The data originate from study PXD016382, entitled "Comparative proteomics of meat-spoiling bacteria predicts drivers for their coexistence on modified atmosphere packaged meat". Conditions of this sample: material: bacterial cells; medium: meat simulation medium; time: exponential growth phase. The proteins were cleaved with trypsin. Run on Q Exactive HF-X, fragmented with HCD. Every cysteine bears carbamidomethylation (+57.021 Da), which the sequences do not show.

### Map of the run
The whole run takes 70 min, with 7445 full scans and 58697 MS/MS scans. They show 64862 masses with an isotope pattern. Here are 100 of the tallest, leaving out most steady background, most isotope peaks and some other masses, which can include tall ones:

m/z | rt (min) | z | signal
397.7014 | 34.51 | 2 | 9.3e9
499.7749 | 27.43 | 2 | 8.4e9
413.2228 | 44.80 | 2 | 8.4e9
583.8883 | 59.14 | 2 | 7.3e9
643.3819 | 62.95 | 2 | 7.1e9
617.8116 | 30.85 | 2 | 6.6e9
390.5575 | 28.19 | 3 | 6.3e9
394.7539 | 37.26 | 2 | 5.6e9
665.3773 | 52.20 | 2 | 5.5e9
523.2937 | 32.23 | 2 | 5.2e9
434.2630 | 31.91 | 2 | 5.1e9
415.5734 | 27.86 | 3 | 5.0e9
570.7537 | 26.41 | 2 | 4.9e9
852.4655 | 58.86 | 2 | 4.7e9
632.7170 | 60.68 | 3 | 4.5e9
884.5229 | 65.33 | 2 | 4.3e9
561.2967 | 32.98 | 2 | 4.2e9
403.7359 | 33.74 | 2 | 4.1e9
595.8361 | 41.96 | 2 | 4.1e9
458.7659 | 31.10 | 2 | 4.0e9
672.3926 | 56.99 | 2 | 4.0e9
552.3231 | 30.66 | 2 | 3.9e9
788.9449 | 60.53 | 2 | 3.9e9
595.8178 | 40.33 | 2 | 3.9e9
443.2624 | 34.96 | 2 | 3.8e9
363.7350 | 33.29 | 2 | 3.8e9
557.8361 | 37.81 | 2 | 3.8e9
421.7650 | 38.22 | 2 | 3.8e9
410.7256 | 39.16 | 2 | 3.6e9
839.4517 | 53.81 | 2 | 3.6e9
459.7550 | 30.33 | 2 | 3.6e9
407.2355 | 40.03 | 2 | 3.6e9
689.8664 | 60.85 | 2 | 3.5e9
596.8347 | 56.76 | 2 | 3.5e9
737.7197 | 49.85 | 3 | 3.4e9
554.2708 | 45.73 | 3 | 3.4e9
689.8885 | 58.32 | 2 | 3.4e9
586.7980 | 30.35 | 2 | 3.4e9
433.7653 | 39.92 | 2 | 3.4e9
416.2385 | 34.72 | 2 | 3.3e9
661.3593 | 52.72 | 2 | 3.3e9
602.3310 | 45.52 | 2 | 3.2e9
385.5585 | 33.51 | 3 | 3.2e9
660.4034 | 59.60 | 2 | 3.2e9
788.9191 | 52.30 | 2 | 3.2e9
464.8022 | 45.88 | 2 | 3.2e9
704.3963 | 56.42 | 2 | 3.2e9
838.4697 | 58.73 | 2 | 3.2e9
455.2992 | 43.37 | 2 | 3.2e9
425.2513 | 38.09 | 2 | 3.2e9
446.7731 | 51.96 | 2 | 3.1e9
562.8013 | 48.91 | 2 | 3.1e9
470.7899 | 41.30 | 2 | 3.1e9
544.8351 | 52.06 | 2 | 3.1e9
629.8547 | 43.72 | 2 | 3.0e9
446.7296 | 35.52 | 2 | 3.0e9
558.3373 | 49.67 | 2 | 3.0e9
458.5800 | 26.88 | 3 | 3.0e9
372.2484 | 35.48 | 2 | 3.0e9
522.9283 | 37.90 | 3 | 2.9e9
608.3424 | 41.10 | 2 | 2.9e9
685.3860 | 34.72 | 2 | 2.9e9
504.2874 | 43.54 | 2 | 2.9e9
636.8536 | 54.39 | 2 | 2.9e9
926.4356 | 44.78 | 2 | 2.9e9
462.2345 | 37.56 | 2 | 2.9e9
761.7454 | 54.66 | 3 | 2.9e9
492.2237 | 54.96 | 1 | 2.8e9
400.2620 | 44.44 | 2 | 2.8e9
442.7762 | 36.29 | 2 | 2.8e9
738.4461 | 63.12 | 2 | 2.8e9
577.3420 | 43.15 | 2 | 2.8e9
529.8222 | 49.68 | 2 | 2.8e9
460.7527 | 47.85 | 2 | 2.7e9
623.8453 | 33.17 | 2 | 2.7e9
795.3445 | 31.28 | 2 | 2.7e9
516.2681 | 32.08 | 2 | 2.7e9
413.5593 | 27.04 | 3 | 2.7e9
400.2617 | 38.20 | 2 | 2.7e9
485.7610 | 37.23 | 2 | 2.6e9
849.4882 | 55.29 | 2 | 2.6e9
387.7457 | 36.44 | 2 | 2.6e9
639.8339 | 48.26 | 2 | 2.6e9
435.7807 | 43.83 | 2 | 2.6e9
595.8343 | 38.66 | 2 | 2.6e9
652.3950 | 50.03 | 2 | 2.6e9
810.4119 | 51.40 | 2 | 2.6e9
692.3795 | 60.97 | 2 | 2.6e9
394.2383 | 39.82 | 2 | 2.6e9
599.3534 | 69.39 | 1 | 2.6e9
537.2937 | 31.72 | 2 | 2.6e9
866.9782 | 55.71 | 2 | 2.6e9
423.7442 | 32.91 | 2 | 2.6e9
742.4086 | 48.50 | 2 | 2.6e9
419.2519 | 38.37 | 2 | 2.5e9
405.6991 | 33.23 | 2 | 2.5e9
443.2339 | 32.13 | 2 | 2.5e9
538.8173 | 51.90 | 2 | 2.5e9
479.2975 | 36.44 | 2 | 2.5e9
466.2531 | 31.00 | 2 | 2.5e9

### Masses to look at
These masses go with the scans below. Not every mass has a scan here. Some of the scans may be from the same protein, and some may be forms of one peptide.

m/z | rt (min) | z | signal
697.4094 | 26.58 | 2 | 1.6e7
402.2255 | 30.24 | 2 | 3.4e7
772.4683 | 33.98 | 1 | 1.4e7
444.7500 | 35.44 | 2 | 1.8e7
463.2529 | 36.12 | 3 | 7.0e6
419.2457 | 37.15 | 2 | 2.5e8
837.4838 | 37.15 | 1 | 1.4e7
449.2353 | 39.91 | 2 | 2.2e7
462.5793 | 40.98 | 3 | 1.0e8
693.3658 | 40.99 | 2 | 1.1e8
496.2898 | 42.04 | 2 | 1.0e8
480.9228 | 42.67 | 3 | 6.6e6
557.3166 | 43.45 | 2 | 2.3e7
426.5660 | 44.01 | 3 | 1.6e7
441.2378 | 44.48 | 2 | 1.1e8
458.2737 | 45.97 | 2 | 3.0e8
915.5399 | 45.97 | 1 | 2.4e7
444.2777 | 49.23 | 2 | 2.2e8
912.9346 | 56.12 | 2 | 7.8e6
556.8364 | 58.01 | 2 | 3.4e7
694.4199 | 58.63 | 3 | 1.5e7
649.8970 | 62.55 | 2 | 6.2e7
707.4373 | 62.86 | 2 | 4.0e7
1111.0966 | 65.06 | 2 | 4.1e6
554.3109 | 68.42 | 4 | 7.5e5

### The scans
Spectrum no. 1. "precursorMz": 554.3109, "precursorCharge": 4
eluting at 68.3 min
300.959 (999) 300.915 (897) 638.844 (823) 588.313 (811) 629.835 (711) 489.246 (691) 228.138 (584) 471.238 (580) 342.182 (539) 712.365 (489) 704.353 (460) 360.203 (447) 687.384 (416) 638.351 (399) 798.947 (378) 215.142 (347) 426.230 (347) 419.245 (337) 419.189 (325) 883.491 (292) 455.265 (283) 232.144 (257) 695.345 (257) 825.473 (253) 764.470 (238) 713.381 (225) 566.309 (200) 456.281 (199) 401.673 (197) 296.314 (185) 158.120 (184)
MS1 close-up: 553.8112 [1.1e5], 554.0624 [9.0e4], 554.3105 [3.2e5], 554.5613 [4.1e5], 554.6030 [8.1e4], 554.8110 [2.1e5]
Peptide call: unidentified

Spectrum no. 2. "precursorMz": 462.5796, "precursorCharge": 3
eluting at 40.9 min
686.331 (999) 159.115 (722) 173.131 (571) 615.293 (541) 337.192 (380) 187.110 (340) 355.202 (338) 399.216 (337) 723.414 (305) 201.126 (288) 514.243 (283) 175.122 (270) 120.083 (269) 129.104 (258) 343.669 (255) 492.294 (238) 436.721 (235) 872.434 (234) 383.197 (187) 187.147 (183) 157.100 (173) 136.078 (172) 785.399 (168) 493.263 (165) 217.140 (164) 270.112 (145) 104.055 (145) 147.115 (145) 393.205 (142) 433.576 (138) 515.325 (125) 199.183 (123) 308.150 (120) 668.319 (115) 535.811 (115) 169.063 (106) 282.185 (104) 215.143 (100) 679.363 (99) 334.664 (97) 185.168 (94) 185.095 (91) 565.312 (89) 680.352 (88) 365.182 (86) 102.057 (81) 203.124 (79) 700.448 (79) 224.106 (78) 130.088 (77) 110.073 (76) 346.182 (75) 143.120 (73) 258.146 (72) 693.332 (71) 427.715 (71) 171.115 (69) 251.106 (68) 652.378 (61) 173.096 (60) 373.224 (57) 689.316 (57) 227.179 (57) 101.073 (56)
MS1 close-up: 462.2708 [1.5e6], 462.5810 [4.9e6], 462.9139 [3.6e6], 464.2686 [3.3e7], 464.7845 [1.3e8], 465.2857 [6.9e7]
Peptide call: EGTLLSVATDSHR 99%
Source protein: Beta sliding clamp (dnaN, A0A2X0S664)
Interpreted peaks:
m/z 175.122: y1
m/z 399.216: y3
m/z 514.243: y4
m/z 615.293: y5
m/z 308.150: y5^2
m/z 686.331: y6
m/z 343.669: y6^2
m/z 785.399: y7
m/z 393.205: y7^2
m/z 872.434: y8
m/z 436.721: y8^2
m/z 493.263: y9^2
m/z 668.319: y6-18
m/z 334.664: y6-18^2
m/z 427.715: y8-18^2
m/z 169.063: b2-18
m/z 270.112: b3-18
m/z 383.197: b4-18
m/z 102.057: a1
m/z 258.146: internal-SVA
m/z 110.073: immonium H

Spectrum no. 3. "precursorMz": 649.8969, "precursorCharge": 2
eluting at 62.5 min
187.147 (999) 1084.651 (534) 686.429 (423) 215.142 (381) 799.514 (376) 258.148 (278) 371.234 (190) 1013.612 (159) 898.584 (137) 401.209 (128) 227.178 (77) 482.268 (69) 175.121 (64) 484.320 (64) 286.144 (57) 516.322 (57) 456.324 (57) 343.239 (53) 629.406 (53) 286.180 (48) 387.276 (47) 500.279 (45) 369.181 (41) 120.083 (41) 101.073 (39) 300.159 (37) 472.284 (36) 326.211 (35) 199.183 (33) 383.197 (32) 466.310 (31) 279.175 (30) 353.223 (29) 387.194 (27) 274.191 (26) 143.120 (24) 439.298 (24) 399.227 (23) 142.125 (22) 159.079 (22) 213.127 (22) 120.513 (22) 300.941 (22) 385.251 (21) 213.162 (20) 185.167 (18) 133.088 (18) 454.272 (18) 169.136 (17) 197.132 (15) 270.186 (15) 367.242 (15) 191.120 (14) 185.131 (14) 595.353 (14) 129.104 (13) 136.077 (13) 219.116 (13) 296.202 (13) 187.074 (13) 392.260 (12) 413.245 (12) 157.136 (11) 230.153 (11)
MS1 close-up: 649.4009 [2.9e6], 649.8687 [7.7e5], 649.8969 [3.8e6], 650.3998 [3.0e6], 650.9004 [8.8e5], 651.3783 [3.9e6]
Peptide call: TIADVLGLELVR 99%
Source protein: Putative competence-damage inducible protein (cinA, A0A1D2L7N7)
Interpreted peaks:
m/z 175.121: y1
m/z 274.191: y2
m/z 387.276: y3
m/z 516.322: y4
m/z 629.406: y5
m/z 686.429: y6
m/z 799.514: y7
m/z 898.584: y8
m/z 1013.612: y9
m/z 1084.651: y10
m/z 215.142: b2
m/z 286.180: b3
m/z 401.209: b4
m/z 500.279: b5
m/z 197.132: b2-18
m/z 383.197: b4-18
m/z 482.268: b5-18
m/z 595.353: b6-18
m/z 187.147: a2
m/z 472.284: a5
m/z 157.136: internal-IA-28
m/z 159.079: internal-AD-28
m/z 185.131: internal-IA
m/z 185.167: internal-VL-28
m/z 187.074: internal-AD
m/z 213.162: internal-VL
m/z 270.186: internal-VLG
m/z 286.144: internal-ADV
m/z 300.159: internal-IAD
m/z 399.227: internal-IADV
m/z 413.245: internal-LGLE

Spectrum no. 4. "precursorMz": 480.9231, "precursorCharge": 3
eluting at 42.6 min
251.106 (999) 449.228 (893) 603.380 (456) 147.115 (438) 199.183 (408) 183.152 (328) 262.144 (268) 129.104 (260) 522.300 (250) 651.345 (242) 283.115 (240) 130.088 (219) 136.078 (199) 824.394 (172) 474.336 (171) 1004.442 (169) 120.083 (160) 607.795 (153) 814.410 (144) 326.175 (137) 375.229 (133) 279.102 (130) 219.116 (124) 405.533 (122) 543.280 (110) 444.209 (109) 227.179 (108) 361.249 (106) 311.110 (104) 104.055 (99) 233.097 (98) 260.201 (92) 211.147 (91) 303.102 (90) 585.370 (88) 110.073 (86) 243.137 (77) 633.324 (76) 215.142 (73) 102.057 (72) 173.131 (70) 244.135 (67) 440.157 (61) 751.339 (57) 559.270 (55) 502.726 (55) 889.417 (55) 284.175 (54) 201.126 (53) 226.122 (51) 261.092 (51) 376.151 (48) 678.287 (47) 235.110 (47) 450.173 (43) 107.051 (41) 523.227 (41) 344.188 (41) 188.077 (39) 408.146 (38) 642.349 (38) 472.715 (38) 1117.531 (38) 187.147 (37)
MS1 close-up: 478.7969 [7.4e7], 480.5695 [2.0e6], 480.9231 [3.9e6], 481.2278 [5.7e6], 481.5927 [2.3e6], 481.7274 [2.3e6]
Peptide call: LLPIDSCVVCHK 99%
Source protein: DeoR/GlpR transcriptional regulator (CNY62_04045, A0A1D2K4F0)
Interpreted peaks:
m/z 147.115: y1
m/z 284.175: y2
m/z 444.209: y3
m/z 543.280: y4
m/z 642.349: y5
m/z 889.417: y7
m/z 1004.442: y8
m/z 502.726: y8^2
m/z 1117.531: y9
m/z 559.270: y9^2
m/z 607.795: y10^2
m/z 405.533: y10^3
m/z 227.179: b2
m/z 129.104: y1-18
m/z 130.088: y1-17
m/z 199.183: a2
m/z 326.175: internal-PID
m/z 110.073: immonium H
Probably co-isolated: M(+15.99)YEFLDK, charge 2, m/z 481.23; its peaks: y2 262.144, b2 311.110, y3 375.229, b3 440.157, y4 522.300, y5 651.345, y6 814.410

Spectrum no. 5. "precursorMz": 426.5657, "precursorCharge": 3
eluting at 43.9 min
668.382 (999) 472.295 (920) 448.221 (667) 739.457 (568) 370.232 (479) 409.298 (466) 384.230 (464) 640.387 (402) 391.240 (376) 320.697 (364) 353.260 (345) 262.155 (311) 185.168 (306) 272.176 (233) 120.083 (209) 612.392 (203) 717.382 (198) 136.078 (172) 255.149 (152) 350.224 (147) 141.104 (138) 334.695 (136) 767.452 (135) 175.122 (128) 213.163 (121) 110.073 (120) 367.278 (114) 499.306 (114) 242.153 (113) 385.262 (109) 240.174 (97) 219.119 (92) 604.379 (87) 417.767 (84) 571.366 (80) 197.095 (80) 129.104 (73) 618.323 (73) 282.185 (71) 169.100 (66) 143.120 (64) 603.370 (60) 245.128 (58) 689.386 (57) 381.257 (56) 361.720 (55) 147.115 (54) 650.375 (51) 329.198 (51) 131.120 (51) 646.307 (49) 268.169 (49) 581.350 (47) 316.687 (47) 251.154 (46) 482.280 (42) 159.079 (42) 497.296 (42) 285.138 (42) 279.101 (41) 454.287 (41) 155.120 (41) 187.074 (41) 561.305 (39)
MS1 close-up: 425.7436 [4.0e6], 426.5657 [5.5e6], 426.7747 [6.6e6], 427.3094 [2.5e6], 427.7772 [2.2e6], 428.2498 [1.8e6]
Peptide call: VLHFYGIGESR 99%
Source protein: Putative competence-damage inducible protein (cinA, A0A1D2L7N7)
Interpreted peaks:
m/z 175.122: y1
m/z 262.155: y2
m/z 448.221: y4
m/z 561.305: y5
m/z 618.323: y6
m/z 213.163: b2
m/z 350.224: b3
m/z 497.296: b4
m/z 717.382: b6
m/z 245.128: y2-17
m/z 185.168: a2
m/z 689.386: a6
m/z 110.073: immonium H
m/z 120.083: immonium F
m/z 136.078: immonium Y

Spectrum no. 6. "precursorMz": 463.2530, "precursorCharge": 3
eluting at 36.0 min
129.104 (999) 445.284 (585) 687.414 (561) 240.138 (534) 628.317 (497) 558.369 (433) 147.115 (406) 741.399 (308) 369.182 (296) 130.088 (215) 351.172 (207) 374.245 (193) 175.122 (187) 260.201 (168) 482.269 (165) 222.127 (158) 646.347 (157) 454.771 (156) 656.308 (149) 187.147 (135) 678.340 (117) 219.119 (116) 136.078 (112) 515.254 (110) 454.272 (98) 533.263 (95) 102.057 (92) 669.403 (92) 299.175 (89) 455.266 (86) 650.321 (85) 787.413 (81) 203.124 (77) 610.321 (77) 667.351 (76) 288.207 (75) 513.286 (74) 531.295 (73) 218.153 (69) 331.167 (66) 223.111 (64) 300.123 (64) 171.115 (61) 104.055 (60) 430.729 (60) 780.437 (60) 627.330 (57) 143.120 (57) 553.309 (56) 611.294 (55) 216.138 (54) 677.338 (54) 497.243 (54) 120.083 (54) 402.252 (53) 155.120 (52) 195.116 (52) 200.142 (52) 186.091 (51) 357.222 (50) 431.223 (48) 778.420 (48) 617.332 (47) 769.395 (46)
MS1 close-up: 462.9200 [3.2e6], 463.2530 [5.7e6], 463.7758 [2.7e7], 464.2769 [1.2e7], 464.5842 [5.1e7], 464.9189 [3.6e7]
Peptide call: KDTSTILHETNK via the M+1 peak 80%
Source protein: DUF916 and DUF3324 domain-containing protein (RAK27_18860, A0AAW9KA96, Carnobacterium maltaromaticum), if the peptide is right
Interpreted peaks:
m/z 147.115: y1
m/z 628.317: y5
m/z 741.399: y6
m/z 533.263: b5
m/z 646.347: b6
m/z 129.104: y1-18
m/z 130.088: y1-17
m/z 515.254: b5-18
m/z 216.138: a2
m/z 102.057: immonium E

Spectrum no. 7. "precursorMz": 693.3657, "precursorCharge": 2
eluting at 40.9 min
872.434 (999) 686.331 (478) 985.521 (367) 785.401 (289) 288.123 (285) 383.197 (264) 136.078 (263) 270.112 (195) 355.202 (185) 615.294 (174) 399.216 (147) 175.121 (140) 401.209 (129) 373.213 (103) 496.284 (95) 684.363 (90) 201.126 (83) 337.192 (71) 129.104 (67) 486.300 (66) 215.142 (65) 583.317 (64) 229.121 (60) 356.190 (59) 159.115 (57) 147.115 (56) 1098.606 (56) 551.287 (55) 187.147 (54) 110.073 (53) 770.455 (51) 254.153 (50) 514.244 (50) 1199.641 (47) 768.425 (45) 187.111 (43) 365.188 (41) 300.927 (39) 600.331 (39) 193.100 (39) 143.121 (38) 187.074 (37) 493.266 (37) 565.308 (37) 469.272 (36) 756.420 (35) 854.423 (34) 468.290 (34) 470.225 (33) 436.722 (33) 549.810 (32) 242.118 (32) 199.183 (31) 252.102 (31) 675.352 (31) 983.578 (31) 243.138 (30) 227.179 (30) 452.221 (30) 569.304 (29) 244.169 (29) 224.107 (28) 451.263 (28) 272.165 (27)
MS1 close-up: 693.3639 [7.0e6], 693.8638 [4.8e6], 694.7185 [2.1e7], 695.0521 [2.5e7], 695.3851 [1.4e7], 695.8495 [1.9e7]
Same neutral mass as scan 2, at another charge and at about the same time. Recurring here: scan 2's y3, y4, y5, y6, y7, y8, y8^2 and y9^2.
Peptide call: EGTLLSVATDSHR 99%
Source protein: Beta sliding clamp (dnaN, A0A2X0S664)
Interpreted peaks:
m/z 175.121: y1
m/z 399.216: y3
m/z 514.244: y4
m/z 615.294: y5
m/z 686.331: y6
m/z 785.401: y7
m/z 872.434: y8
m/z 436.722: y8^2
m/z 985.521: y9
m/z 493.266: y9^2
m/z 1098.606: y10
m/z 549.810: y10^2
m/z 600.331: y11^2
m/z 187.074: b2
m/z 288.123: b3
m/z 401.209: b4
m/z 854.423: y8-18
m/z 270.112: b3-18
m/z 383.197: b4-18
m/z 496.284: b5-18
m/z 583.317: b6-18
m/z 373.213: a4
m/z 684.363: parent-18^2
m/z 159.115: internal-SV-28
m/z 187.111: internal-SV
m/z 187.147: internal-TL-28
m/z 199.183: internal-LL-28
m/z 201.126: internal-LS
m/z 215.142: internal-TL
m/z 227.179: internal-LL
m/z 254.153: internal-GTL-18
m/z 272.165: internal-GTL
m/z 110.073: immonium H

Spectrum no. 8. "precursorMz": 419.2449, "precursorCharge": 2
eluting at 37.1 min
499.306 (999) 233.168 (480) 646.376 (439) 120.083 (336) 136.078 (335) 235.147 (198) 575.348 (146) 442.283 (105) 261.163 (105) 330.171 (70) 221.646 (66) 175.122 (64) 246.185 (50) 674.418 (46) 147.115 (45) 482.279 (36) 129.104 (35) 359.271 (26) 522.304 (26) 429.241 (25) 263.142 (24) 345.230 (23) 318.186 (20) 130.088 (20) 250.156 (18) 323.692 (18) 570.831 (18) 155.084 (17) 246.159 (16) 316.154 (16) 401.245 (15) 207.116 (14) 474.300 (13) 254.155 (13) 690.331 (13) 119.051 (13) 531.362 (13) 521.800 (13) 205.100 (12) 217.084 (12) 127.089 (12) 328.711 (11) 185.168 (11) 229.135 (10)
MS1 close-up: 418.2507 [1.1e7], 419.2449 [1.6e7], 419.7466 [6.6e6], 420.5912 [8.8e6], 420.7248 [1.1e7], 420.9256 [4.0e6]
Peptide call: YVTDIVK 99%
Source protein: Beta sliding clamp (dnaN, A0A2X0S664)
Interpreted peaks:
m/z 147.115: y1
m/z 246.185: y2
m/z 359.271: y3
m/z 474.300: y4
m/z 575.348: y5
m/z 674.418: y6
m/z 263.142: b2
m/z 129.104: y1-18
m/z 130.088: y1-17
m/z 328.711: y6-18^2
m/z 235.147: a2
m/z 316.154: internal-VTD
m/z 330.171: internal-TDI
m/z 429.241: internal-VTDI
m/z 136.078: immonium Y

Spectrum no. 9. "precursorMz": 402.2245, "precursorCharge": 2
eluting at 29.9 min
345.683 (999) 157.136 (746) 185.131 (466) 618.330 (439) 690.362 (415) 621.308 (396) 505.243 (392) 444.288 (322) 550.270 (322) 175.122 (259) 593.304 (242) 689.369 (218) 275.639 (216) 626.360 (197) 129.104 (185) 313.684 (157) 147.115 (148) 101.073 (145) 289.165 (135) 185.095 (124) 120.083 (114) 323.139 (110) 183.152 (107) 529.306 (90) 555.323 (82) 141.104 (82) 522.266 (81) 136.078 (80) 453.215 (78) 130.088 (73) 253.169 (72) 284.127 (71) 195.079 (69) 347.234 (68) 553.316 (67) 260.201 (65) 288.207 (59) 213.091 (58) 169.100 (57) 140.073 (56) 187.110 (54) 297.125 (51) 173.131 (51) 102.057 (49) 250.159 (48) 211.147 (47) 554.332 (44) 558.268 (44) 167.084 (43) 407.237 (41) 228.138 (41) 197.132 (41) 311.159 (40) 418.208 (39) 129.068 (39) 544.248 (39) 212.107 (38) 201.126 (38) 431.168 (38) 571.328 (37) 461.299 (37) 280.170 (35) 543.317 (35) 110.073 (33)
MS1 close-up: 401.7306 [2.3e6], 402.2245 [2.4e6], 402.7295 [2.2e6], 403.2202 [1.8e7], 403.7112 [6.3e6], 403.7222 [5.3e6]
Peptide call: IPADM(+15.99)LK 99%
Source protein: Beta sliding clamp (dnaN, A0A2X0S664)
Interpreted peaks:
m/z 147.115: y1
m/z 260.201: y2
m/z 407.237: y3
m/z 522.266: y4
m/z 593.304: y5
m/z 690.362: y6
m/z 345.683: y6^2
m/z 211.147: b2
m/z 544.248: b5
m/z 129.104: y1-18
m/z 130.088: y1-17
m/z 505.243: y4-17
m/z 529.306: y5-64
m/z 626.360: y6-64
m/z 313.684: y6-64^2
m/z 183.152: a2
m/z 284.127: internal-PAD
m/z 431.168: internal-PADM(+15.99)

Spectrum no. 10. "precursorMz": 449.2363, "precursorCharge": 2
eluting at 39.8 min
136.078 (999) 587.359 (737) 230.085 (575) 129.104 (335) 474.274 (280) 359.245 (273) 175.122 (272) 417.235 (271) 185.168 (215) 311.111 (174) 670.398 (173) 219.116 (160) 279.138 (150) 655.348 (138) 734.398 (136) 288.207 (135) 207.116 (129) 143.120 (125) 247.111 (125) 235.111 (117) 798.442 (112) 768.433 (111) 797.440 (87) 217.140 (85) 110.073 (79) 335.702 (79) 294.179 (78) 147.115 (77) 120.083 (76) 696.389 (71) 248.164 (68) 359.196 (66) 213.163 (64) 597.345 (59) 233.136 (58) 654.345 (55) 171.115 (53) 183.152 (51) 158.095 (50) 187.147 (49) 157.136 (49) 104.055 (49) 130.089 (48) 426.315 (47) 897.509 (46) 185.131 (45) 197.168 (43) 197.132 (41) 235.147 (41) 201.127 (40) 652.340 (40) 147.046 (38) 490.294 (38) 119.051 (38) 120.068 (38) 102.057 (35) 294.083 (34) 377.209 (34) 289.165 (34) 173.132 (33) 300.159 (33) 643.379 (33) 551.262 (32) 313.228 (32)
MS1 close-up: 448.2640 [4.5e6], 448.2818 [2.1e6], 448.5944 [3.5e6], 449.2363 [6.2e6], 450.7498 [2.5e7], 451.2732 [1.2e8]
Peptide call: YM(+15.99)IDALR 99%
Source protein: Beta sliding clamp (dnaN, A0A2X0S664)
Interpreted peaks:
m/z 175.122: y1
m/z 288.207: y2
m/z 359.245: y3
m/z 474.274: y4
m/z 587.359: y5
m/z 734.398: y6
m/z 311.111: b2
m/z 158.095: y1-17
m/z 670.398: y6-64
m/z 247.111: b2-64
m/z 417.235: parent-64^2
m/z 157.136: internal-AL-28
m/z 185.131: internal-AL
m/z 300.159: internal-IDA
m/z 104.055: immonium M
m/z 136.078: immonium Y

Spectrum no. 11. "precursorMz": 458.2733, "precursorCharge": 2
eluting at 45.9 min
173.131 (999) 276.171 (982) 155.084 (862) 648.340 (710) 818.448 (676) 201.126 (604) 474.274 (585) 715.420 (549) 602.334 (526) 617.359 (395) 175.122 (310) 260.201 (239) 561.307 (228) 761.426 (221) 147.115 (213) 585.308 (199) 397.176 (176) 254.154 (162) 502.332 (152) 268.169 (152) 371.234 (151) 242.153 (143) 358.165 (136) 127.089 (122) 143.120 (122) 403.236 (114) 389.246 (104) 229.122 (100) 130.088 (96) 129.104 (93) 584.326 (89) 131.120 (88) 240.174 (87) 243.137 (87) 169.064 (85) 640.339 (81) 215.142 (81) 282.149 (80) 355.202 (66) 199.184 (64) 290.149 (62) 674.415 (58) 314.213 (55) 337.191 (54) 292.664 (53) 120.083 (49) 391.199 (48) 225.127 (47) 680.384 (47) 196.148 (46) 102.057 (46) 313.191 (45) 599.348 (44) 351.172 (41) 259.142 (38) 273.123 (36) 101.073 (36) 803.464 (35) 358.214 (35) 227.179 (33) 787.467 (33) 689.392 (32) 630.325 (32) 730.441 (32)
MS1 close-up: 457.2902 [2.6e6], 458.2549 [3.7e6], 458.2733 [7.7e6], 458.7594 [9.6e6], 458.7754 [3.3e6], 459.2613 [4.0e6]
Peptide call: SLLQAIDR 99%
Source protein: Beta sliding clamp (dnaN, A0A2X0S664)
Interpreted peaks:
m/z 175.122: y1
m/z 290.149: y2
m/z 403.236: y3
m/z 474.274: y4
m/z 602.334: y5
m/z 715.420: y6
m/z 358.214: y6^2
m/z 201.126: b2
m/z 314.213: b3
m/z 273.123: y2-17
m/z 584.326: y5-18
m/z 585.308: y5-17
m/z 292.664: y5-18^2
m/z 173.131: a2
m/z 313.191: internal-LQA
m/z 101.073: immonium Q

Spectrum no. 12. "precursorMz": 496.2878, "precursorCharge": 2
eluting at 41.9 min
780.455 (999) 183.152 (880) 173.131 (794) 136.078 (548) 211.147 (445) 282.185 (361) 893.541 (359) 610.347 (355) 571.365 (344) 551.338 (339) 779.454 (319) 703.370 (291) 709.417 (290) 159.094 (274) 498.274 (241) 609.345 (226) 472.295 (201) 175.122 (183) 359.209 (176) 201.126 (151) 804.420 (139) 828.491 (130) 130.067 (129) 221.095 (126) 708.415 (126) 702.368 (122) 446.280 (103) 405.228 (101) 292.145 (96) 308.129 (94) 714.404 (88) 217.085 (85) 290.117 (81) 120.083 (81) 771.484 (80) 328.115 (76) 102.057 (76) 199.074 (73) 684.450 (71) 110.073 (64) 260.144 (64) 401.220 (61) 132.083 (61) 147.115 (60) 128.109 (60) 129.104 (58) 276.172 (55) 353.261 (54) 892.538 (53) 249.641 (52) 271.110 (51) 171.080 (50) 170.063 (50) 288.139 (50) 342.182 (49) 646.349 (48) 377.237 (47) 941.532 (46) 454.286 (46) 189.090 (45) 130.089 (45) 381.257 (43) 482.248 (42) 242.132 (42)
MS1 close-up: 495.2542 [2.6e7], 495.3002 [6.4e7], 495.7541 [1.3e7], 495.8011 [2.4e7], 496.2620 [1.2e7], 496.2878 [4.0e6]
Peptide call: YGSIVLPSR 99%
Source protein: Beta sliding clamp (dnaN, A0A2X0S664)
Interpreted peaks:
m/z 175.122: y1
m/z 359.209: y3
m/z 472.295: y4
m/z 571.365: y5
m/z 684.450: y6
m/z 771.484: y7
m/z 221.095: b2
m/z 308.129: b3
m/z 342.182: y3-17
m/z 454.286: y4-18
m/z 377.237: y7-18^2
m/z 290.117: b3-18
m/z 136.078: immonium Y

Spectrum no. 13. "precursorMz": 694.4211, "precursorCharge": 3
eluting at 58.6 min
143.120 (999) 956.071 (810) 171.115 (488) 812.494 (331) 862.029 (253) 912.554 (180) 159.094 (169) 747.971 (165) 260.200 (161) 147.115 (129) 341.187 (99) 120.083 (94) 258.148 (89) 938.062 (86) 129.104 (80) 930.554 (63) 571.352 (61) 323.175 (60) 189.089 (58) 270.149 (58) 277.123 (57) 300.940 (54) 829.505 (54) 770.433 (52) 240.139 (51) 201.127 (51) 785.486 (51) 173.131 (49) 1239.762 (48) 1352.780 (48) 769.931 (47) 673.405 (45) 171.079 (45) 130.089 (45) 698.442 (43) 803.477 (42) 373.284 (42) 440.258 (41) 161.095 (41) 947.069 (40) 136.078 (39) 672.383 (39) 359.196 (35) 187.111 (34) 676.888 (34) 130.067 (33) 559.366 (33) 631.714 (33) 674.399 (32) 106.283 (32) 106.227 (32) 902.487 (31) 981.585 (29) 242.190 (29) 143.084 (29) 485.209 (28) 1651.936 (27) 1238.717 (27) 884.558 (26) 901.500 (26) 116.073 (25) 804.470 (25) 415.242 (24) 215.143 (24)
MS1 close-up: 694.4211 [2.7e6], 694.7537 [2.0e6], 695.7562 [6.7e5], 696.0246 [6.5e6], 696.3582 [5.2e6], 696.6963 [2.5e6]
Peptide call: AVSTVEVRPVLTGVNWILK 99%
Source protein: Beta sliding clamp (dnaN, A0A2X0S664)
Interpreted peaks:
m/z 147.115: y1
m/z 260.200: y2
m/z 373.284: y3
m/z 559.366: y4
m/z 829.505: y7
m/z 930.554: y8
m/z 1239.762: y11
m/z 698.442: y12^2
m/z 747.971: y13^2
m/z 812.494: y14^2
m/z 862.029: y15^2
m/z 912.554: y16^2
m/z 956.071: y17^2
m/z 171.115: b2
m/z 258.148: b3
m/z 359.196: b4
m/z 129.104: y1-18
m/z 130.089: y1-17
m/z 242.190: y2-18
m/z 947.069: y17-18^2
m/z 240.139: b3-18
m/z 341.187: b4-18
m/z 440.258: b5-18
m/z 143.120: a2
m/z 161.095: internal-ST-28
m/z 171.079: internal-ST-18
m/z 173.131: internal-TV-28
m/z 187.111: internal-VS
m/z 189.089: internal-ST
m/z 201.127: internal-TV
m/z 215.143: internal-LT
m/z 159.094: immonium W

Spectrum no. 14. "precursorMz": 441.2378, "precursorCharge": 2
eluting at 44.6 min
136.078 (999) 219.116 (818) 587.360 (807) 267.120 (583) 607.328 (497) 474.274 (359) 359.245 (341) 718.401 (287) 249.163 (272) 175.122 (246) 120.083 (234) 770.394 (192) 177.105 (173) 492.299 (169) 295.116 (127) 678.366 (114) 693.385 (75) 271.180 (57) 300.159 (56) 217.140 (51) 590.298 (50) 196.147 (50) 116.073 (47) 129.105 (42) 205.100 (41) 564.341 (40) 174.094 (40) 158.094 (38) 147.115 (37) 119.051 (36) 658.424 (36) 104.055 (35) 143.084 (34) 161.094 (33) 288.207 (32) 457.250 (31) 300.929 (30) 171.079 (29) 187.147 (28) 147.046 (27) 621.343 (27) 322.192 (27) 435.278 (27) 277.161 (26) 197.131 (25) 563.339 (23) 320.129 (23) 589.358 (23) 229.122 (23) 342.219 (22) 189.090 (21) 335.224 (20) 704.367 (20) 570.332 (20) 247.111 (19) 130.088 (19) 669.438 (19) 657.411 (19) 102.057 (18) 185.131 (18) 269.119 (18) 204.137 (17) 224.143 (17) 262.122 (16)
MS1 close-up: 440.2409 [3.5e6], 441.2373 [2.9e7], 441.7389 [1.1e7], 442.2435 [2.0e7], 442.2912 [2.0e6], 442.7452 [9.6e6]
Compared with scan 10, this peptide measures about 16.00 Da lighter. The peaks in common include scan 10's y1, y2, y3, y4 and y5. Moved by the same mass: that scan's b2 to 295.116, y6 to 718.401.
Peptide call: YMIDALR 99%
Source protein: Beta sliding clamp (dnaN, A0A2X0S664)
Interpreted peaks:
m/z 175.122: y1
m/z 288.207: y2
m/z 359.245: y3
m/z 474.274: y4
m/z 587.360: y5
m/z 718.401: y6
m/z 295.116: b2
m/z 158.094: y1-17
m/z 271.180: y2-17
m/z 342.219: y3-17
m/z 457.250: y4-17
m/z 570.332: y5-17
m/z 267.120: a2
m/z 185.131: internal-AL
m/z 229.122: internal-ID
m/z 300.159: internal-IDA
m/z 104.055: immonium M
m/z 136.078: immonium Y

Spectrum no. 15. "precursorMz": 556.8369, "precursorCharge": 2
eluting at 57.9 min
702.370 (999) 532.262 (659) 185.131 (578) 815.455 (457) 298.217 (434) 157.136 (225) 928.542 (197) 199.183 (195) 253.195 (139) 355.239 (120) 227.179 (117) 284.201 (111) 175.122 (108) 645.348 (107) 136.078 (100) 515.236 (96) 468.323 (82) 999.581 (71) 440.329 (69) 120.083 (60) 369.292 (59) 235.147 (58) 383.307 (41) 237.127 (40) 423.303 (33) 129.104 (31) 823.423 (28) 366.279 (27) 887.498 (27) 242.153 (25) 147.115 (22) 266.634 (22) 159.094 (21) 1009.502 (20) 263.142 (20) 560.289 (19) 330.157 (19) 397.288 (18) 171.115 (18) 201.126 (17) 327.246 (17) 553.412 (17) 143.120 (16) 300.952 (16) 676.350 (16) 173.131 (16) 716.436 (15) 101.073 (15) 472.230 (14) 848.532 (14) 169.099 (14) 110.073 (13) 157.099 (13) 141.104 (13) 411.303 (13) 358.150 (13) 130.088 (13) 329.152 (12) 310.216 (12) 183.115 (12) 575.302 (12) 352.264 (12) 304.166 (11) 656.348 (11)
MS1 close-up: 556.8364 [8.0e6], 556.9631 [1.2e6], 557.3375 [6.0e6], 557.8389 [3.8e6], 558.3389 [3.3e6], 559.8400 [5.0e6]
Peptide call: LALLGIPMER 99%
Source protein: Alpha/beta hydrolase (CNY62_02330, A0A1D2LP73)
Interpreted peaks:
m/z 175.122: y1
m/z 304.166: y2
m/z 532.262: y4
m/z 645.348: y5
m/z 702.370: y6
m/z 815.455: y7
m/z 928.542: y8
m/z 999.581: y9
m/z 185.131: b2
m/z 298.217: b3
m/z 411.303: b4
m/z 468.323: b5
m/z 515.236: y4-17
m/z 157.136: a2
m/z 383.307: a4
m/z 440.329: a5
m/z 143.120: internal-LG-28
m/z 171.115: internal-LG
m/z 199.183: internal-LL-28
m/z 227.179: internal-LL
m/z 284.201: internal-LLG
m/z 355.239: internal-ALLG
m/z 358.150: internal-PME
m/z 397.288: internal-LLGI

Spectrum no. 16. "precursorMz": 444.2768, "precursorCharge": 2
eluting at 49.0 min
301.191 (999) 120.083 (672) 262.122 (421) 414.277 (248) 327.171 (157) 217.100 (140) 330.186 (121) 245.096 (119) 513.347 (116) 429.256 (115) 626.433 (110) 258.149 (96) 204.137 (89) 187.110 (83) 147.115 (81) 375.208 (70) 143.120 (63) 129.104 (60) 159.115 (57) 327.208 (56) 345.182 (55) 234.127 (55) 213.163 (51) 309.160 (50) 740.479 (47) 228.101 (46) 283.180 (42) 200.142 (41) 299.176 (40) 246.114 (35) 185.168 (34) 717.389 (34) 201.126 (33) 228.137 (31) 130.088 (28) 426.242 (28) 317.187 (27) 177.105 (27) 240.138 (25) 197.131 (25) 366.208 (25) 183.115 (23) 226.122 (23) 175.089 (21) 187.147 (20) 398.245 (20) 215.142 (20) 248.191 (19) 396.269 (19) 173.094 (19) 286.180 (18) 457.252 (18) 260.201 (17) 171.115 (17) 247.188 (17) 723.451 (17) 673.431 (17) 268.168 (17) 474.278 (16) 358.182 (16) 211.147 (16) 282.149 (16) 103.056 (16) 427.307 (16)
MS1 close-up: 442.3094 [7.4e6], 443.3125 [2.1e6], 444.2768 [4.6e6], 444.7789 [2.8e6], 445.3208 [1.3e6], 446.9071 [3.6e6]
Peptide call: FNIVIPGK 99%
Source protein: Beta sliding clamp (dnaN, A0A2X0S664)
Interpreted peaks:
m/z 147.115: y1
m/z 204.137: y2
m/z 301.191: y3
m/z 414.277: y4
m/z 513.347: y5
m/z 626.433: y6
m/z 740.479: y7
m/z 262.122: b2
m/z 375.208: b3
m/z 474.278: b4
m/z 129.104: y1-18
m/z 130.088: y1-17
m/z 187.110: y2-17
m/z 283.180: y3-18
m/z 396.269: y4-18
m/z 723.451: y7-17
m/z 245.096: b2-17
m/z 358.182: b3-17
m/z 457.252: b4-17
m/z 234.127: a2
m/z 185.168: internal-IV-28
m/z 200.142: internal-NI-28
m/z 211.147: internal-IP
m/z 213.163: internal-IV
m/z 228.137: internal-NI
m/z 268.168: internal-IPG
m/z 327.208: internal-NIV
m/z 120.083: immonium F

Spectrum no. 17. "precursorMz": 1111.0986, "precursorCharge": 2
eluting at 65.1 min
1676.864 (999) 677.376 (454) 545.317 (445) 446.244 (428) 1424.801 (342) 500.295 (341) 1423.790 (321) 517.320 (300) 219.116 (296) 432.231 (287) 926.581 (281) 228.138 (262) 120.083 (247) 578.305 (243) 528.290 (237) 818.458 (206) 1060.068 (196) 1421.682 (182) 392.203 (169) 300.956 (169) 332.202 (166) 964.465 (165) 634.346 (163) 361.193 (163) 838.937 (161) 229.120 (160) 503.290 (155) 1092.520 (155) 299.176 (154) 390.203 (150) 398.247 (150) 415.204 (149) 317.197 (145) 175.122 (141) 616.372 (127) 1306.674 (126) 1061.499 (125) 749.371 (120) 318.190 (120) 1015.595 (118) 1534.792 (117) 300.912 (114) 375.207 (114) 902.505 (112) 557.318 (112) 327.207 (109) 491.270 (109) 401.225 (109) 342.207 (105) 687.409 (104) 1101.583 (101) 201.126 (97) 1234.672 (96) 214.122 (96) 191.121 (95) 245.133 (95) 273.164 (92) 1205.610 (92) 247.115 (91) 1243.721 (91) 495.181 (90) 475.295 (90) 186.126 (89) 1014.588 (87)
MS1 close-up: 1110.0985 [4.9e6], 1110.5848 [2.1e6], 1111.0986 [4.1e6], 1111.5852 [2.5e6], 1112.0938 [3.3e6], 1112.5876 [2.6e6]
Peptide call: FALNVPDTETTTIMAIINEK 90%
Source protein: Putative phosphatase (BTBSAS_10043, A0A2X0QWM1)
Interpreted peaks:
m/z 390.203: y3
m/z 503.290: y4
m/z 616.372: y5
m/z 687.409: y6
m/z 818.458: y7
m/z 1234.672: y11
m/z 1676.864: y15
m/z 838.937: y15^2
m/z 219.116: b2
m/z 332.202: b3
m/z 446.244: b4
m/z 545.317: b5
m/z 1014.588: y9-18
m/z 528.290: b5-17
m/z 191.121: a2
m/z 517.320: a5
m/z 299.176: internal-ALN
m/z 327.207: internal-LNV
m/z 398.247: internal-ALNV
m/z 120.083: immonium F
Probably co-isolated: VFGGLTLLDTLQSQDGMASLR, charge 2, m/z 1111.59; its peaks: y1 175.122, b4 361.193, y6 634.346, y7 749.371, y9 964.465, y10 1092.520, y11 1205.610, y13 1421.682

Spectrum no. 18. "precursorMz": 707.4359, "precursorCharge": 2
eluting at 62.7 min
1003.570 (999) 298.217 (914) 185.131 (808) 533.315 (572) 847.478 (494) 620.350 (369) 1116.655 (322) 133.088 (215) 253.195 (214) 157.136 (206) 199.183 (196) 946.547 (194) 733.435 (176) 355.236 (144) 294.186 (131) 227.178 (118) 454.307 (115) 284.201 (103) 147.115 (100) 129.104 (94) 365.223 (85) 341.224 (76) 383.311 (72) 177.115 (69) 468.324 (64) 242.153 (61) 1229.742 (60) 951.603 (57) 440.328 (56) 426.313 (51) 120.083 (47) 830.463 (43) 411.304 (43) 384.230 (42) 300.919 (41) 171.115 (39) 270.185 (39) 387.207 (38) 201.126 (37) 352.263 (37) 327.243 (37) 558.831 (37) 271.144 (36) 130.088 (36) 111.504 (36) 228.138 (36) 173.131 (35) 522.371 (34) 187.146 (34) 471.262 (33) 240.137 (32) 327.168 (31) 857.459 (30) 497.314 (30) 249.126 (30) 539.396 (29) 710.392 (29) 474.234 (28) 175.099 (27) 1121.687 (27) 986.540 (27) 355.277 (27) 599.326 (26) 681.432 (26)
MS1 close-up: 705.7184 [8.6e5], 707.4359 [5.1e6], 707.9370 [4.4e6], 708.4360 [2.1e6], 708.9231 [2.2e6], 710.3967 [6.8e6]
Peptide call: LALLGVNLSPAAFK 99%
Source protein: Alpha/beta hydrolase (CNY62_02330, A0A1D2LP73)
Interpreted peaks:
m/z 147.115: y1
m/z 294.186: y2
m/z 365.223: y3
m/z 533.315: y5
m/z 620.350: y6
m/z 733.435: y7
m/z 847.478: y8
m/z 946.547: y9
m/z 1003.570: y10
m/z 1116.655: y11
m/z 558.831: y11^2
m/z 1229.742: y12
m/z 185.131: b2
m/z 298.217: b3
m/z 411.304: b4
m/z 468.324: b5
m/z 681.432: b7
m/z 129.104: y1-18
m/z 130.088: y1-17
m/z 986.540: y10-17
m/z 157.136: a2
m/z 440.328: a5
m/z 171.115: internal-LG
m/z 173.131: internal-LS-28
m/z 199.183: internal-LL-28
m/z 201.126: internal-LS
m/z 227.178: internal-LL
m/z 228.138: internal-NL
m/z 240.137: internal-PAA
m/z 270.185: internal-LGV
m/z 271.144: internal-GVN
m/z 284.201: internal-LLG
m/z 327.168: internal-SPAA
m/z 355.236: internal-ALLG
m/z 384.230: internal-LGVN
m/z 387.207: internal-PAAF
m/z 120.083: immonium F

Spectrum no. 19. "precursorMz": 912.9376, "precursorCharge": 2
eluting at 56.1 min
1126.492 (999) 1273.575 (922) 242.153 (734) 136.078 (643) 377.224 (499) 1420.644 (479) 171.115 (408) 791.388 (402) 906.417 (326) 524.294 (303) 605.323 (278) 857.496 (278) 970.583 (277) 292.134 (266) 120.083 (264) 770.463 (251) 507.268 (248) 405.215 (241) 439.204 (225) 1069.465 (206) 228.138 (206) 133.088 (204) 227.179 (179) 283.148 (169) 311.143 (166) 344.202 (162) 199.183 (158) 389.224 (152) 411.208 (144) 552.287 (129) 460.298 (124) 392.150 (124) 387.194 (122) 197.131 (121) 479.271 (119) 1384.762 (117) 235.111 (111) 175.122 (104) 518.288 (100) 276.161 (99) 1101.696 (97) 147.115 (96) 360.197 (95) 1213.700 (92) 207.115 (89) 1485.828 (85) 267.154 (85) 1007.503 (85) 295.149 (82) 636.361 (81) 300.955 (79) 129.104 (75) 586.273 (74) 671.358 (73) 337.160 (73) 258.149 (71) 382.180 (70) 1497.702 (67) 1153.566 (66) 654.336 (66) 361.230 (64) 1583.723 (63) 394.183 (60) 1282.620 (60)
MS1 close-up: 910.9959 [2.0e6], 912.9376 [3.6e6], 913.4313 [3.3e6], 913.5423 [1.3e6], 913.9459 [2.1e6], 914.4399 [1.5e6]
Peptide call: LGAYFFGYDGESLEEK 99%
Source protein: Putative competence-damage inducible protein (cinA, A0A1D2L7N7)
Interpreted peaks:
m/z 147.115: y1
m/z 276.161: y2
m/z 518.288: y4
m/z 605.323: y5
m/z 791.388: y7
m/z 906.417: y8
m/z 1126.492: y10
m/z 1273.575: y11
m/z 1583.723: y13
m/z 171.115: b2
m/z 242.153: b3
m/z 405.215: b4
m/z 552.287: b5
m/z 1420.644: b13
m/z 129.104: y1-18
m/z 258.149: y2-18
m/z 387.194: y3-18
m/z 377.224: a4
m/z 524.294: a5
m/z 207.115: internal-AY-28
m/z 235.111: internal-AY
m/z 267.154: internal-FF-28
m/z 283.148: internal-YF-28
m/z 292.134: internal-GAY
m/z 295.149: internal-FF
m/z 311.143: internal-YF
m/z 382.180: internal-AYF
m/z 439.204: internal-GAYF
m/z 120.083: immonium F
m/z 136.078: immonium Y

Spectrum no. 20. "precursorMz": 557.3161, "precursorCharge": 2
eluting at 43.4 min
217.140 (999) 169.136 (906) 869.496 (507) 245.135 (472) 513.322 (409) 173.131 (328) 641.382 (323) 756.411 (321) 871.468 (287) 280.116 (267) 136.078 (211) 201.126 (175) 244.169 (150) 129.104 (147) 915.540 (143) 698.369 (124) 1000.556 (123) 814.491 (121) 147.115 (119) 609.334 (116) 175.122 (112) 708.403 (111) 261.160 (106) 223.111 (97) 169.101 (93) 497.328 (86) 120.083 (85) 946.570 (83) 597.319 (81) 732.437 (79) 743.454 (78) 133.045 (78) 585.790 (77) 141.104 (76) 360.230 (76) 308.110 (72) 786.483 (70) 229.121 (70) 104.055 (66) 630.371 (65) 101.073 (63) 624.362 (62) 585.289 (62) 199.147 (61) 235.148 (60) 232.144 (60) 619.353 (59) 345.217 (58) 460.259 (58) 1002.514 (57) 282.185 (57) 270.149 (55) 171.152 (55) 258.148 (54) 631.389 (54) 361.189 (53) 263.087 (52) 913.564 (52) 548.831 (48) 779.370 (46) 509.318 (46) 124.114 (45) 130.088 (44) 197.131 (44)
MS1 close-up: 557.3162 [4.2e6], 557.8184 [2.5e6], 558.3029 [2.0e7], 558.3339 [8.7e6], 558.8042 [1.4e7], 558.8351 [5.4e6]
Peptide call: LMLDQPQIR 99%
Source protein: Alpha/beta hydrolase (CNY62_02330, A0A1D2LP73)
Interpreted peaks:
m/z 175.122: y1
m/z 513.322: y4
m/z 641.382: y5
m/z 756.411: y6
m/z 869.496: y7
m/z 245.135: b2
m/z 698.369: b6
m/z 217.140: a2
m/z 101.073: immonium Q
m/z 104.055: immonium M
Probably co-isolated: LMYVTYTPK, charge 2, m/z 558.30; its peaks: y1 147.115, y2 244.169, y3 345.217, y5 609.334, y6 708.403, y7 871.468, y8 1002.514

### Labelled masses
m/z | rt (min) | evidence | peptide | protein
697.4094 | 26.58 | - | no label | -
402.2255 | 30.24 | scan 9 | IPADM(+15.99)LK | dnaN
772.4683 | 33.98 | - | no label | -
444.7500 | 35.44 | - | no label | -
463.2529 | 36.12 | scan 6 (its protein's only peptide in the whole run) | KDTSTILHETNK via the M+1 peak (uncertain) | DUF916 and DUF3324 domain-containing protein (A0AAW9KA96), if the peptide is right (rests on one peptide)
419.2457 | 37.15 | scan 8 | YVTDIVK | dnaN
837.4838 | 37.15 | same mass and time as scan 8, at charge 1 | YVTDIVK | dnaN
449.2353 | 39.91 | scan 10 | YM(+15.99)IDALR | dnaN
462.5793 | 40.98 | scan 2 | EGTLLSVATDSHR | dnaN
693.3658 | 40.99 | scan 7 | EGTLLSVATDSHR | dnaN
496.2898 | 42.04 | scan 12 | YGSIVLPSR | dnaN
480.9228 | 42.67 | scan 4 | LLPIDSCVVCHK | DeoR/GlpR transcriptional regulator (A0A1D2K4F0)
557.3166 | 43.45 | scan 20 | LMLDQPQIR | Alpha/beta hydrolase (A0A1D2LP73)
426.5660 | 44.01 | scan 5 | VLHFYGIGESR | cinA
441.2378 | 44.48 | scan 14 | YMIDALR | dnaN
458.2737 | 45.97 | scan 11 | SLLQAIDR | dnaN
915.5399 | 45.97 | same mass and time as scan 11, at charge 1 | SLLQAIDR | dnaN
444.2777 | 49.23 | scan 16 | FNIVIPGK | dnaN
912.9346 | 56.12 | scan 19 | LGAYFFGYDGESLEEK | cinA
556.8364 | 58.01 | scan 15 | LALLGIPMER | Alpha/beta hydrolase (A0A1D2LP73)
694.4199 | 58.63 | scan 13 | AVSTVEVRPVLTGVNWILK | dnaN
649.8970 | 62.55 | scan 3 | TIADVLGLELVR | cinA
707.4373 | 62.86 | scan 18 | LALLGVNLSPAAFK | Alpha/beta hydrolase (A0A1D2LP73)
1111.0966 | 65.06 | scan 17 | FALNVPDTETTTIMAIINEK | Putative phosphatase (A0A2X0QWM1)
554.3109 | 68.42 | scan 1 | no label | -

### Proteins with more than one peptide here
- Scans 2, 7, 8, 9, 10, 11, 12, 13, 14 and 16: 8 peptides of Beta sliding clamp (dnaN, A0A2X0S664). These scans cover residues 72-87, 137-143, 152-183, 199-206, 270-277 and 334-340 of its 381 residues.
- Scans 3, 5 and 19: 3 peptides of Putative competence-damage inducible protein (cinA, A0A1D2L7N7). These scans cover residues 80-91, 182-192 and 247-262 of its 418 residues.
- Scans 15, 18 and 20: 3 peptides of Alpha/beta hydrolase (CNY62_02330, A0A1D2LP73). These scans cover residues 100-123 and 144-152 of its 217 residues.